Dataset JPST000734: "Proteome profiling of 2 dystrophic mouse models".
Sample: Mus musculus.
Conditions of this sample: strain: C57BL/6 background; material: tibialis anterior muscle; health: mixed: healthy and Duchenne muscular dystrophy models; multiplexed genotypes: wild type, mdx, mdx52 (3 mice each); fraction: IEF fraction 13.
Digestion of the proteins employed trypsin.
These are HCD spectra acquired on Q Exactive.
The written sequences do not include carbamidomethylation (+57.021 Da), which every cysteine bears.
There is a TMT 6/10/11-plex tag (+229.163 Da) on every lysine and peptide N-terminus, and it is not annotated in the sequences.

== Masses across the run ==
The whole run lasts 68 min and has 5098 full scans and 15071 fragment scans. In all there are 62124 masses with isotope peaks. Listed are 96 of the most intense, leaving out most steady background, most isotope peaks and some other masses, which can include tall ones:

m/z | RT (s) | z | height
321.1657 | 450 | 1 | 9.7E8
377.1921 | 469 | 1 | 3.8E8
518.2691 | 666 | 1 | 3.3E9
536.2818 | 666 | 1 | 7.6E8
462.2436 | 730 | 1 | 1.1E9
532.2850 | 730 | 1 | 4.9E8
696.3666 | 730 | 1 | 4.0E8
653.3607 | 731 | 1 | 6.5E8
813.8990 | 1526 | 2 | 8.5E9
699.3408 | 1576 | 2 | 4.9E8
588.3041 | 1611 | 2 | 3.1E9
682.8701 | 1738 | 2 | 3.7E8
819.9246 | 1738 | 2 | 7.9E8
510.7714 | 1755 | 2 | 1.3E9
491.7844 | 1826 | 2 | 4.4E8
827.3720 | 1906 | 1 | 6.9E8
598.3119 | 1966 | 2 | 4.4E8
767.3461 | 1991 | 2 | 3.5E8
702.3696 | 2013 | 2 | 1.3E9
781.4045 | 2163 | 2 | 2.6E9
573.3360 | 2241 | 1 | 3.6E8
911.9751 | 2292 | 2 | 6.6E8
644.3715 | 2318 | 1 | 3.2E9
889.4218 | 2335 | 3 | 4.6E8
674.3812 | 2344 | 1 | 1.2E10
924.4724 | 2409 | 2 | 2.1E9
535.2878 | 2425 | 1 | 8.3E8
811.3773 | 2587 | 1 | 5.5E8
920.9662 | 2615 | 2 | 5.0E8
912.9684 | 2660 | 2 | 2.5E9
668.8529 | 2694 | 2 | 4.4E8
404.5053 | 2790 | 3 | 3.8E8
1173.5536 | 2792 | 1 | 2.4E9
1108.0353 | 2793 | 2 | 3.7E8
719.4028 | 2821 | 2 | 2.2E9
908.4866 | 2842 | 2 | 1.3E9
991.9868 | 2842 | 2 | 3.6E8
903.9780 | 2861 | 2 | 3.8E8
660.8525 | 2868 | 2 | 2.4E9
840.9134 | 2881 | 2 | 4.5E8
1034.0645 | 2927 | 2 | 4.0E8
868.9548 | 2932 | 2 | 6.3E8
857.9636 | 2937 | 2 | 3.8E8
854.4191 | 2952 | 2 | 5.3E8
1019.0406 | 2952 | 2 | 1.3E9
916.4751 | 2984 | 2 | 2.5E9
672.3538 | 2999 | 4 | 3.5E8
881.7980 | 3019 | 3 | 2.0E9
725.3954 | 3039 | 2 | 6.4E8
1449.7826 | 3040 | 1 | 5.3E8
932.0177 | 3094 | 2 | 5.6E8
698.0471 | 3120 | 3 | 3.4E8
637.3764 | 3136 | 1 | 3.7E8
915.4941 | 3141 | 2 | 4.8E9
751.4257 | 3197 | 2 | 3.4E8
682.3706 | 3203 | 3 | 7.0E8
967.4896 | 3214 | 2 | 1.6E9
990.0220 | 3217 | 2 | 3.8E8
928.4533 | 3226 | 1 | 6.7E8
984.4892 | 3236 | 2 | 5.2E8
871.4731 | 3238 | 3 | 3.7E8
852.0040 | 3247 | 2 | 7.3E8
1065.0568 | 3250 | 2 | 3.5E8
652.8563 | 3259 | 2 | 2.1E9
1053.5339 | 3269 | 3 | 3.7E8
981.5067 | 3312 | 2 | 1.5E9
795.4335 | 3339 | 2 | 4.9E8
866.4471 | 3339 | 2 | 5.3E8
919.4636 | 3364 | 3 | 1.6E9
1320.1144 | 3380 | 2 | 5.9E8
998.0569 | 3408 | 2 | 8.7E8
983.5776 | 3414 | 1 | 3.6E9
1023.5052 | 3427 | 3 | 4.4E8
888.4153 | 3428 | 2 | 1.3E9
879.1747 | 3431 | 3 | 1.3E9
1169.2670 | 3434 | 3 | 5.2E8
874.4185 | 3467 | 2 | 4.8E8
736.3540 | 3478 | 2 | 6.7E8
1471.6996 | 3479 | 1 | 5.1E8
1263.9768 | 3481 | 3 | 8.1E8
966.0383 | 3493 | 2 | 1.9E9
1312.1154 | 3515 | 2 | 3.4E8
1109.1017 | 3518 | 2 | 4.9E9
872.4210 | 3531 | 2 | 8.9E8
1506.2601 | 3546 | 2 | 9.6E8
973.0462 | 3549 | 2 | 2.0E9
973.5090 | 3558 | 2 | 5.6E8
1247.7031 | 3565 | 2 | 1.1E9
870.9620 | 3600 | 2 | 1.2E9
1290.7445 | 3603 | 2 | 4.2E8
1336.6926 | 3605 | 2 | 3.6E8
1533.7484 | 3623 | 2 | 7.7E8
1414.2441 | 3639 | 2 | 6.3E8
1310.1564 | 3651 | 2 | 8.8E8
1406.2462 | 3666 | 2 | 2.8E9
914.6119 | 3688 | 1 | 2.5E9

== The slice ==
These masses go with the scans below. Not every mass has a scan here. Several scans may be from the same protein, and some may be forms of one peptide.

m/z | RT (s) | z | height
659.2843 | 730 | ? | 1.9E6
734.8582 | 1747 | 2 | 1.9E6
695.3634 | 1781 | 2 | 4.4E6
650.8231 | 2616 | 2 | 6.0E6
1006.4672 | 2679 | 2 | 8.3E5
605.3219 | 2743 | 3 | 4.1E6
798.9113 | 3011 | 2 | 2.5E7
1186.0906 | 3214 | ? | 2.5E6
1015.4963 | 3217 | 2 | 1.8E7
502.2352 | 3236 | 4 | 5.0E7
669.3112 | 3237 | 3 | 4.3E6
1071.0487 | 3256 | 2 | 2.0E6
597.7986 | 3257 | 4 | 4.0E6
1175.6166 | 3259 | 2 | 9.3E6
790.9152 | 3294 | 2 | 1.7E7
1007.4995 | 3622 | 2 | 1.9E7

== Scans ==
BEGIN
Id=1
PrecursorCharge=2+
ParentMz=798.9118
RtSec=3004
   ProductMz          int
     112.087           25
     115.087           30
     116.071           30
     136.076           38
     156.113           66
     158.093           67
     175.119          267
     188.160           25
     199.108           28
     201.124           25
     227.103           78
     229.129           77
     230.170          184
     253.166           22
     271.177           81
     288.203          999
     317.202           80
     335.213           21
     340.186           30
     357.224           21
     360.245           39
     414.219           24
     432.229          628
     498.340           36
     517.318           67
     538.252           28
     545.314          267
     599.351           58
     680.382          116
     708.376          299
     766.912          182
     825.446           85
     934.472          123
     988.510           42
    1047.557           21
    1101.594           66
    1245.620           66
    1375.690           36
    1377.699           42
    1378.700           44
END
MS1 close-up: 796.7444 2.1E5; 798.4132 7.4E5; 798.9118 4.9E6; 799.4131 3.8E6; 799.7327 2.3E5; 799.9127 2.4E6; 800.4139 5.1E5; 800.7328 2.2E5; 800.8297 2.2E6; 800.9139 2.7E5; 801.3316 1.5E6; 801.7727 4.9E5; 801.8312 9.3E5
Peak identities:
m/z 175.119: y1 +R
m/z 288.203: y2 +L
m/z 317.202: b1 +S
m/z 432.229: b2 +D
m/z 545.314: b3 +I
m/z 708.376: b4 +Y
m/z 934.472: b6 +PE
m/z 1047.557: b7 +L
m/z 158.093: y1-NH3
m/z 271.177: y2-NH3
m/z 599.351: y5-CH4SO
m/z 825.446: y7-CH4SO
m/z 988.510: y8-CH4SO
m/z 1101.594: y9-CH4SO
m/z 414.219: b2-H2O
m/z 1245.620: b9-CH4SO
m/z 517.318: a3
m/z 680.382: a4
m/z 766.912: parent-CH4SO 2+
m/z 199.108: int(PE-CO)
m/z 227.103: int(PE)
m/z 340.186: int(PEL)
m/z 112.087: immonium R-NH3
m/z 136.076: immonium Y
m/z 230.170: intact tag
Possible peptides:
* SDIYPELM[Oxidation]DLR [0.99]
Protein: Glycerophosphocholine phosphodiesterase GPCPD1 (Gpcpd1, Q8C0L9)

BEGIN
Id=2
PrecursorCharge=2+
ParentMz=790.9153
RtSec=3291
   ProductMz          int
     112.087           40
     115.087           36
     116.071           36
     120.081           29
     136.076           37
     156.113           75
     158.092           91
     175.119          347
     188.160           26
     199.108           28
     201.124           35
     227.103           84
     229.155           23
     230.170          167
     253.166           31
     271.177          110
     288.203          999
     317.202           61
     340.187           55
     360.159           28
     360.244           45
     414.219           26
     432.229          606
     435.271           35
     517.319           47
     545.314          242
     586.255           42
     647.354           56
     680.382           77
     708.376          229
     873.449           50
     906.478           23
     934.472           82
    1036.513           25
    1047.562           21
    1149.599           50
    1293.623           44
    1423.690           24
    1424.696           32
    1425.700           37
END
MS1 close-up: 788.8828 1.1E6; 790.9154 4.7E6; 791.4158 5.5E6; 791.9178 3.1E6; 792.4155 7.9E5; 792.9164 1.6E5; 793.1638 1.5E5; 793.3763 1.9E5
Compared with scan 1, this peptide measures about 15.99 Da lighter. Recurring here: scan 1's b1, b2, b3, b4, b6, b7, y1 and y2.
Peak identities:
m/z 175.119: y1 +R
m/z 288.203: y2 +L
m/z 647.354: y5 +LMD
m/z 873.449: y7 +PE
m/z 1036.513: y8 +Y
m/z 1149.599: y9 +I
m/z 317.202: b1 +S
m/z 432.229: b2 +D
m/z 545.314: b3 +I
m/z 708.376: b4 +Y
m/z 934.472: b6 +PE
m/z 1047.562: b7 +L
m/z 1293.623: b9 +MD
m/z 158.092: y1-NH3
m/z 271.177: y2-NH3
m/z 414.219: b2-H2O
m/z 517.319: a3
m/z 680.382: a4
m/z 906.478: a6
m/z 199.108: int(PE-CO)
m/z 227.103: int(PE)
m/z 340.187: int(PEL)
m/z 360.159: int(LMD)
m/z 586.255: int(PELMD)
m/z 112.087: immonium R-NH3
m/z 136.076: immonium Y
m/z 230.170: intact tag
Possible peptides:
* SDIYPELMDLR [0.99]
Protein: Glycerophosphocholine phosphodiesterase GPCPD1 (Gpcpd1, Q8C0L9)

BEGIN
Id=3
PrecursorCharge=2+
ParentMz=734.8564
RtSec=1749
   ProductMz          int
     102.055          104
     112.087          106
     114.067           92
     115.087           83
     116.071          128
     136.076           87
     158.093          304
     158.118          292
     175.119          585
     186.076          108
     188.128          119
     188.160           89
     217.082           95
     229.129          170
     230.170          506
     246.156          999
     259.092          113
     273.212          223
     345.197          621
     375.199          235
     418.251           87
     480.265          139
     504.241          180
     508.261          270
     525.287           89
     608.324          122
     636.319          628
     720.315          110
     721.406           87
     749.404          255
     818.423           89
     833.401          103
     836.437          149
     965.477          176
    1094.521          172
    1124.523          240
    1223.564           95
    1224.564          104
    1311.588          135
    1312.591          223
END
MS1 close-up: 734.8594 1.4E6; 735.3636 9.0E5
Peak identities:
m/z 175.119: y1 +R
m/z 246.156: y2 +A
m/z 375.199: y3 +E
m/z 504.241: y4 +E
m/z 720.315: y6 +SE
m/z 833.401: y7 +L
m/z 1124.523: y9 +YQ
m/z 345.197: b1 +D
m/z 508.261: b2 +Y
m/z 636.319: b3 +Q
m/z 749.404: b4 +L
m/z 836.437: b5 +S
m/z 965.477: b6 +E
m/z 1094.521: b7 +E
m/z 1223.564: b8 +E
m/z 158.093: y1-NH3
m/z 229.129: y2-NH3
m/z 818.423: b5-H2O
m/z 480.265: a2
m/z 608.324: a3
m/z 721.406: a4
m/z 217.082: int(SE)
m/z 259.092: int(EE)
m/z 102.055: immonium E
m/z 112.087: immonium R-NH3
m/z 136.076: immonium Y
m/z 230.170: intact tag
m/z 1224.564: b8 M+1
Possible peptides:
* DYQLSEEEAR [0.90]
Protein: Splicing factor, suppressor of white-apricot homolog (Sfswap, Q3USH5)

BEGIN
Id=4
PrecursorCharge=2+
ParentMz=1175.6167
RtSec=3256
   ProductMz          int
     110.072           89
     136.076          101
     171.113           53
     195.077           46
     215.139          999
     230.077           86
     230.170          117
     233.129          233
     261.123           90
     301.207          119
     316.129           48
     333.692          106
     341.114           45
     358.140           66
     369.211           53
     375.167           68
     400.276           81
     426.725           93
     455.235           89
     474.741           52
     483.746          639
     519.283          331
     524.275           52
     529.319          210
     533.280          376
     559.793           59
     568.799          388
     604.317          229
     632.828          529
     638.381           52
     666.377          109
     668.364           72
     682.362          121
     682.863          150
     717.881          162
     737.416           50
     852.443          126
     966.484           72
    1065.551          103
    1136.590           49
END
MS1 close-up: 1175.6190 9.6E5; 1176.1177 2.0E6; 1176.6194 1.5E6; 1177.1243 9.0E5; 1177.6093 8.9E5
Peak identities:
m/z 215.139: y2 +PV
m/z 301.207: b1 +A
m/z 400.276: b2 +V
m/z 529.319: b3 +E
m/z 666.377: b4 +H
m/z 737.416: b5 +A
m/z 852.443: b6 +D
m/z 966.484: b8 +GG
m/z 1065.551: b9 +V
m/z 1136.590: b10 +A
m/z 604.317: b11 2+ +A
m/z 632.828: b12 2+ +G
m/z 682.362: b13 2+ +V
m/z 717.881: b14 2+ +A
m/z 638.381: a4
m/z 171.113: int(VA)
m/z 230.077: int(DN)
m/z 233.129: int(PY-CO)
m/z 261.123: int(PY)
m/z 375.167: int(NPY)
m/z 110.072: immonium H
m/z 136.076: immonium Y
m/z 230.170: intact tag
m/z 682.863: b13 2+ M+1
Possible peptides:
* AVEHADGGVAAGVAVLDNPYPV [0.99]
Protein: Glutathione synthetase (Gss, P51855)

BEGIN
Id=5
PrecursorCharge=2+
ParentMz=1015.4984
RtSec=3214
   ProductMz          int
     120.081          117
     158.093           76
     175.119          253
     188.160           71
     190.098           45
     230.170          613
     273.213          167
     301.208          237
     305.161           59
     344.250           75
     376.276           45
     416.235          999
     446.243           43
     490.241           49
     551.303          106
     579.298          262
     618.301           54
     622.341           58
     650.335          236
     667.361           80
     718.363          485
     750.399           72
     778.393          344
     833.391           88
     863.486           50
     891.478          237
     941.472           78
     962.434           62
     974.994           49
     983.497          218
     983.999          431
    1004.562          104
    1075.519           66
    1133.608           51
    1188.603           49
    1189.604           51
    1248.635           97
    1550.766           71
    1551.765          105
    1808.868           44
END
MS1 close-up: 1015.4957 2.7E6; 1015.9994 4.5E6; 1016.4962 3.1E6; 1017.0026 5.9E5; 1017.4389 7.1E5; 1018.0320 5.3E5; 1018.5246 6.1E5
Peak identities:
m/z 175.119: y1 +R
m/z 301.208: b1 +A
m/z 416.235: b2 +D
m/z 579.298: b3 +Y
m/z 650.335: b4 +A
m/z 778.393: b5 +Q
m/z 891.478: b6 +L
m/z 1004.562: b7 +L
m/z 1133.608: b8 +E
m/z 1248.635: b9 +D
m/z 158.093: y1-NH3
m/z 305.161: y2-NH3
m/z 490.241: y4-NH3
m/z 618.301: y5-NH3
m/z 718.363: y6-CH4SO
m/z 833.391: y7-CH4SO
m/z 962.434: y8-CH4SO
m/z 1075.519: y9-CH4SO
m/z 1188.603: y10-CH4SO
m/z 1550.766: y13-CH4SO
m/z 273.213: a1
m/z 551.303: a3
m/z 622.341: a4
m/z 750.399: a5
m/z 863.486: a6
m/z 983.497: parent-CH4SO 2+
m/z 120.081: immonium F
m/z 230.170: intact tag
m/z 983.999: parent-CH4SO 2+ M+1
m/z 1189.604: y10-CH4SO M+1
m/z 1551.765: y13-CH4SO M+1
Possible peptides:
* ADYAQLLEDM[Oxidation]QNAFR [0.99]
Protein: V-type proton ATPase catalytic subunit A (Atp6v1a, P50516)

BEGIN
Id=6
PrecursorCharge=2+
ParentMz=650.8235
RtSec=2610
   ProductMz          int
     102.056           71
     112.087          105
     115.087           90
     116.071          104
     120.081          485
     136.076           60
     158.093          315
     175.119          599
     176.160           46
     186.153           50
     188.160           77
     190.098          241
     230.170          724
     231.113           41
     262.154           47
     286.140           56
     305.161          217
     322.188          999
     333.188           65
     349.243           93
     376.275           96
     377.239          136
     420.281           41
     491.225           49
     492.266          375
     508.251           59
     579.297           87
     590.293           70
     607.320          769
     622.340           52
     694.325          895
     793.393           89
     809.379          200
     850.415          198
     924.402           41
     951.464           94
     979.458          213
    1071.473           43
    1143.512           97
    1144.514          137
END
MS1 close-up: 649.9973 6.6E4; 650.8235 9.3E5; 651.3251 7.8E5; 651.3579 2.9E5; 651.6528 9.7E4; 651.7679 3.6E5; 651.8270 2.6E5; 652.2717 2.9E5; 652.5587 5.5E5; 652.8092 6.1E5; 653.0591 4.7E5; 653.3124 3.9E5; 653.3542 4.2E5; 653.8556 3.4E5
Peak identities:
m/z 175.119: y1 +R
m/z 322.188: y2 +F
m/z 508.251: y4 +GE
m/z 607.320: y5 +V
m/z 809.379: y7 +SD
m/z 924.402: y8 +D
m/z 377.239: b1 +F
m/z 492.266: b2 +D
m/z 579.297: b3 +S
m/z 694.325: b4 +D
m/z 793.393: b5 +V
m/z 850.415: b6 +G
m/z 979.458: b7 +E
m/z 158.093: y1-NH3
m/z 305.161: y2-NH3
m/z 491.225: y4-NH3
m/z 590.293: y5-NH3
m/z 349.243: a1
m/z 951.464: a7
m/z 286.140: int(VGE)
m/z 102.056: immonium E
m/z 112.087: immonium R-NH3
m/z 120.081: immonium F
m/z 230.170: intact tag
Possible peptides:
* FDSDVGEFR [0.99]
Protein: H-2 class II histocompatibility antigen, I-A beta chain (H2-Eb1, P18468) (or a close relative)

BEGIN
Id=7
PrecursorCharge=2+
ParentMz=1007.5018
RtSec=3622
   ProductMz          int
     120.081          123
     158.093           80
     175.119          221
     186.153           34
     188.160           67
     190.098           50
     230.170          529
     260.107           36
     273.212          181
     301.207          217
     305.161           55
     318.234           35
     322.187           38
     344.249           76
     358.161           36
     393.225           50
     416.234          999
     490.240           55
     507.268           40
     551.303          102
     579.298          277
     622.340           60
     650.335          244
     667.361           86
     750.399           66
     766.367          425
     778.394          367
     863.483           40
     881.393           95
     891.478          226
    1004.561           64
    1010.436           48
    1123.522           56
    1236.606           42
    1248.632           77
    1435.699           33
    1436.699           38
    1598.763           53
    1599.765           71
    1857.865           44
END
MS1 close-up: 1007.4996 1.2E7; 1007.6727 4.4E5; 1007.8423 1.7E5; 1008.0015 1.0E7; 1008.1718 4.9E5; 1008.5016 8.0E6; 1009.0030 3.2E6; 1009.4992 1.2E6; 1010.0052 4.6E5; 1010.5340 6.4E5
Against scan 5, this peptide measures about 15.99 Da lighter. Recurring here: that scan's b2, b3, b4, b5, b6, b7, b9 and y1.
Peak identities:
m/z 175.119: y1 +R
m/z 322.187: y2 +F
m/z 393.225: y3 +A
m/z 507.268: y4 +N
m/z 766.367: y6 +MQ
m/z 881.393: y7 +D
m/z 1010.436: y8 +E
m/z 1123.522: y9 +L
m/z 1236.606: y10 +L
m/z 1435.699: y12 +AQ
m/z 1598.763: y13 +Y
m/z 301.207: b1 +A
m/z 416.234: b2 +D
m/z 579.298: b3 +Y
m/z 650.335: b4 +A
m/z 778.394: b5 +Q
m/z 891.478: b6 +L
m/z 1004.561: b7 +L
m/z 1248.632: b9 +ED
m/z 158.093: y1-NH3
m/z 305.161: y2-NH3
m/z 490.240: y4-NH3
m/z 273.212: a1
m/z 551.303: a3
m/z 622.340: a4
m/z 750.399: a5
m/z 863.483: a6
m/z 260.107: int(MQ)
m/z 358.161: int(LED)
m/z 120.081: immonium F
m/z 230.170: intact tag
m/z 1436.699: y12 M+1
m/z 1599.765: y13 M+1
Possible peptides:
* ADYAQLLEDMQNAFR [0.99]
Protein: V-type proton ATPase catalytic subunit A (Atp6v1a, P50516)

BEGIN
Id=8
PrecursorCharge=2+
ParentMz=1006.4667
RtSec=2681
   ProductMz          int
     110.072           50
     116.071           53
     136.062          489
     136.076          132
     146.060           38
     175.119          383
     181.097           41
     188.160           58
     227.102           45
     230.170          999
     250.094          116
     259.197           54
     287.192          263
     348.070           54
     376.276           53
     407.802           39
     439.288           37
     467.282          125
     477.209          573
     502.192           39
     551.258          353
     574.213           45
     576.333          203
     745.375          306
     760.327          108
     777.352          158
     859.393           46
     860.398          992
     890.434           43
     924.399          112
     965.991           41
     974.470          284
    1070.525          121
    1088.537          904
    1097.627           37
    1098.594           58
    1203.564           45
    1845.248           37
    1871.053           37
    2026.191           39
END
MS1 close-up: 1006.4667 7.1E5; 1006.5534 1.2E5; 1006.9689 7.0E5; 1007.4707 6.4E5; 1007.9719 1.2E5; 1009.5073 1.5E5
Peak identities:
m/z 175.119: y1 +R
m/z 551.258: y4 +GW[Dioxidation]T
m/z 777.352: y6 +PE
m/z 890.434: y7 +L
m/z 1088.537: y9 +PT
m/z 1203.564: y10 +D
m/z 287.192: b1 +G
m/z 924.399: b6
m/z 477.209: y3-NH3
m/z 760.327: y6-NH3
m/z 1070.525: y9-H2O
m/z 467.282: b3-CH4SO
m/z 745.375: b5-CH4SO
m/z 860.398: b6-CH4SO
m/z 259.197: a1
m/z 974.470: parent-CH4SO 2+
m/z 227.102: int(PE)
m/z 502.192: int(PEGW[Dioxidation])
m/z 136.076: immonium Y
m/z 230.170: intact tag
Possible peptides:
* GPM[Oxidation]YDDPTLPEGW[Dioxidation]TR [0.85]
Protein: Methyl-CpG-binding protein 2 (Mecp2, Q9Z2D6)

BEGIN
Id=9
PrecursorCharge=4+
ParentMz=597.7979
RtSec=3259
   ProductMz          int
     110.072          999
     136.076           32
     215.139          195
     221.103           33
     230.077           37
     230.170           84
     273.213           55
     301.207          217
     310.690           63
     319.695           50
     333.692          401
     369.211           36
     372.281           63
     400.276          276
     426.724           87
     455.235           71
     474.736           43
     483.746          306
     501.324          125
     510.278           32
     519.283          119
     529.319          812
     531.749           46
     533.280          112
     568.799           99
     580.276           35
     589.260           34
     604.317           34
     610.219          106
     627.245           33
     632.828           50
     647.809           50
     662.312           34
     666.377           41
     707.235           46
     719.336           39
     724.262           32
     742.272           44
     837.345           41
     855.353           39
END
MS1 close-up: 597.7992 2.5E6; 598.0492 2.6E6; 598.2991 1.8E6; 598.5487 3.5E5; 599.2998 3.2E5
Compared with scan 4, this peptide measures about 37.94 Da heavier. Shared peaks include that scan's b1, b2, b3, b4, b11 2+, b12 2+ and y2.
Peak identities:
m/z 215.139: y2 +PV
m/z 742.272: y6
m/z 855.353: y7 +L
m/z 301.207: b1 +A
m/z 400.276: b2 +V
m/z 529.319: b3 +E
m/z 666.377: b4 +H
m/z 333.692: b4 2+
m/z 369.211: b5 2+ +A
m/z 426.724: b6 2+ +D
m/z 455.235: b7 2+ +G
m/z 483.746: b8 2+ +G
m/z 533.280: b9 2+ +V
m/z 568.799: b10 2+ +A
m/z 604.317: b11 2+ +A
m/z 632.828: b12 2+ +G
m/z 724.262: y6-H2O
m/z 837.345: y7-H2O
m/z 474.736: b8-H2O 2+
m/z 273.213: a1
m/z 372.281: a2
m/z 501.324: a3
m/z 230.077: int(DGG)
m/z 110.072: immonium H
m/z 136.076: immonium Y
m/z 230.170: intact tag
Possible peptides:
* AVEHADGGVAAGVAVLDNPYPV with a calcium ion in place of two protons (+37.947 Da) (unlocalised) [0.90]
Protein: Glutathione synthetase (Gss, P51855)

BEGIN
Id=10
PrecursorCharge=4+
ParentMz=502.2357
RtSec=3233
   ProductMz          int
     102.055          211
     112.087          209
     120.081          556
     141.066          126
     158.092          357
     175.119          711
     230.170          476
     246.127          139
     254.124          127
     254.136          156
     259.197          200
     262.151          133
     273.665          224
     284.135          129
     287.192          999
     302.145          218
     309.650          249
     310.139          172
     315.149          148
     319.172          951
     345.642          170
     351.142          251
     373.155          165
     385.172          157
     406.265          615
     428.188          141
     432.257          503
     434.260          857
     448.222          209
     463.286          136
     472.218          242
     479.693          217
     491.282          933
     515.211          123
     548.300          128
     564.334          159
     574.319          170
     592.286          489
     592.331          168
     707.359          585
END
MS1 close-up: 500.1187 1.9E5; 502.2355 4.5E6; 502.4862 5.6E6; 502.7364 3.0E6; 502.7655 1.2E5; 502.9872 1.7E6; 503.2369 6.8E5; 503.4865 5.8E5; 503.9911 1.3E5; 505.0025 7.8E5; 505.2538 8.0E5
Peak identities:
m/z 175.119: y1 +R
m/z 262.151: y2 +S
m/z 319.172: y3 +G
m/z 432.257: y4 +L
m/z 592.286: y5 +C
m/z 287.192: b1 +G
m/z 434.260: b2 +F
m/z 491.282: b3 +G
m/z 592.331: b4 +T
m/z 707.359: b5 +D
m/z 158.092: y1-NH3
m/z 302.145: y3-NH3
m/z 574.319: b4-H2O
m/z 259.197: a1
m/z 406.265: a2
m/z 463.286: a3
m/z 564.334: a4
m/z 102.055: immonium E
m/z 112.087: immonium R-NH3
m/z 120.081: immonium F
m/z 230.170: intact tag
Possible peptides:
* GFGTDEQAIIDCLGSR with a calcium ion in place of two protons (+37.947 Da); the site is not settled [0.90]
Protein: Annexin A11 (Anxa11, P97384)

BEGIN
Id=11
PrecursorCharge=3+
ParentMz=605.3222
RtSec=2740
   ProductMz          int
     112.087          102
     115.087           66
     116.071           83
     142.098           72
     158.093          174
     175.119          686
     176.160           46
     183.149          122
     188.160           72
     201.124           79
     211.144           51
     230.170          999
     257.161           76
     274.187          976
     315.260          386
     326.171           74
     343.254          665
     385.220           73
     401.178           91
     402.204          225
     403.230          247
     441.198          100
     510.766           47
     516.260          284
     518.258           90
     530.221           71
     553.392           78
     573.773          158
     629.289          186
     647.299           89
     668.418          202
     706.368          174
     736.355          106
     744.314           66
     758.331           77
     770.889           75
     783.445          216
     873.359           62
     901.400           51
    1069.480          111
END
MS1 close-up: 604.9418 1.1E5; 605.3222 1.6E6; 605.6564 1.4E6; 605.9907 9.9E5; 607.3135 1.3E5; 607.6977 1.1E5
Peak identities:
m/z 175.119: y1 +R
m/z 274.187: y2 +V
m/z 403.230: y3 +E
m/z 518.258: y4 +D
m/z 647.299: y5 +E
m/z 402.204: y6 2+ +R
m/z 516.260: y8 2+ +LD
m/z 573.773: y9 2+ +D
m/z 736.355: y12 2+ +PLD
m/z 343.254: b1 +L
m/z 553.392: b3 +PL
m/z 668.418: b4 +D
m/z 783.445: b5 +D
m/z 706.368: b10 2+
m/z 770.889: b11 2+ +E
m/z 158.093: y1-NH3
m/z 257.161: y2-NH3
m/z 385.220: y3-H2O
m/z 629.289: y5-H2O
m/z 901.400: y7-NH3
m/z 315.260: a1
m/z 183.149: int(PL-CO)
m/z 211.144: int(PL)
m/z 326.171: int(PLD)
m/z 401.178: int(DRE)
m/z 441.198: int(PLDD)
m/z 530.221: int(REDE)
m/z 112.087: immonium R-NH3
m/z 230.170: intact tag
Possible peptides:
* LPLDDLDREDEVR [0.99]
Protein: Nuclear pore complex protein Nup107 (Nup107, Q8BH74)

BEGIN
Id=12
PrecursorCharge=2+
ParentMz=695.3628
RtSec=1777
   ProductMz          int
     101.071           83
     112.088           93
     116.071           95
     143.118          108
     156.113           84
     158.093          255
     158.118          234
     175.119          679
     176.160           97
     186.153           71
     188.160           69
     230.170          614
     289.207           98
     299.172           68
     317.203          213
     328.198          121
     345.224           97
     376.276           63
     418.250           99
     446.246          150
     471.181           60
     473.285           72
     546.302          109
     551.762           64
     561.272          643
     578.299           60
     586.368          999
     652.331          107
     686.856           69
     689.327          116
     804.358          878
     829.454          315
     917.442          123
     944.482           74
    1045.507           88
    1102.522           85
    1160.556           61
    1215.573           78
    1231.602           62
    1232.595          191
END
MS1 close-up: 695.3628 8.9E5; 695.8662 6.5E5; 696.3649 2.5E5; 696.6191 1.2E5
Peak identities:
m/z 175.119: y1 +R
m/z 345.224: y3 +GL
m/z 473.285: y4 +Q
m/z 586.368: y5 +L
m/z 829.454: y7 +QD
m/z 944.482: y8 +D
m/z 317.203: b1 +S
m/z 446.246: b2 +E
m/z 561.272: b3 +D
m/z 689.327: b4 +Q
m/z 804.358: b5 +D
m/z 917.442: b6 +L
m/z 1045.507: b7 +Q
m/z 1102.522: b8 +G
m/z 158.093: y1-NH3
m/z 328.198: y3-NH3
m/z 289.207: a1
m/z 418.250: a2
m/z 686.856: parent-NH3 2+
m/z 299.172: int(LQG)
m/z 101.071: immonium Q
m/z 112.088: immonium R-NH3
m/z 230.170: intact tag
Possible peptides:
* SEDQDLQGLR [0.99]
Protein: Methyl-CpG-binding protein 2 (Mecp2, Q9Z2D6)

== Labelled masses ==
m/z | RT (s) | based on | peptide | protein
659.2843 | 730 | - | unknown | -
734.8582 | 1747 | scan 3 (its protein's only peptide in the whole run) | DYQLSEEEAR | Sfswap (rests on one peptide)
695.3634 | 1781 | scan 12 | SEDQDLQGLR | Mecp2
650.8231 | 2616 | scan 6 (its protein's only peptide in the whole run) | FDSDVGEFR | H2-Eb1 (or a close relative) (rests on one peptide)
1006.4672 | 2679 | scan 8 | GPM[Oxidation]YDDPTLPEGW[Dioxidation]TR | Mecp2
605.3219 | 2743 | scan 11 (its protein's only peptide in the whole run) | LPLDDLDREDEVR | Nup107 (rests on one peptide)
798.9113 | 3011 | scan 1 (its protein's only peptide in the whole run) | SDIYPELM[Oxidation]DLR | Gpcpd1 (rests on one peptide)
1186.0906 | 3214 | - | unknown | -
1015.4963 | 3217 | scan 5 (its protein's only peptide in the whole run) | ADYAQLLEDM[Oxidation]QNAFR | Atp6v1a (rests on one peptide)
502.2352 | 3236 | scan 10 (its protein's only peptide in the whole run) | GFGTDEQAIIDCLGSR + a calcium ion in place of two protons (+37.947 Da) (site open) | Anxa11 (rests on one peptide)
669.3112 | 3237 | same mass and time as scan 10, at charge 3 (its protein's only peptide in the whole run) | GFGTDEQAIIDCLGSR + a calcium ion in place of two protons (+37.947 Da) (site open) | Anxa11 (rests on one peptide)
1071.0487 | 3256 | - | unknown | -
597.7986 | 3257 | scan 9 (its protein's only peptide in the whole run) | AVEHADGGVAAGVAVLDNPYPV and a calcium ion in place of two protons (+37.947 Da), position not fixed by the fragments | Gss (rests on one peptide)
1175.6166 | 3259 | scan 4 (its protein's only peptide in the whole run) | AVEHADGGVAAGVAVLDNPYPV | Gss (rests on one peptide)
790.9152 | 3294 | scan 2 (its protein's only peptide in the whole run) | SDIYPELMDLR | Gpcpd1 (rests on one peptide)
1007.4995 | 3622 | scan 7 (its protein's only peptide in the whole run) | ADYAQLLEDMQNAFR | Atp6v1a (rests on one peptide)

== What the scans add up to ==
- Scans 8 and 12: 2 peptides of Methyl-CpG-binding protein 2 (Mecp2, Q9Z2D6). These scans cover residues 13-22 and 92-106 of its 484 residues.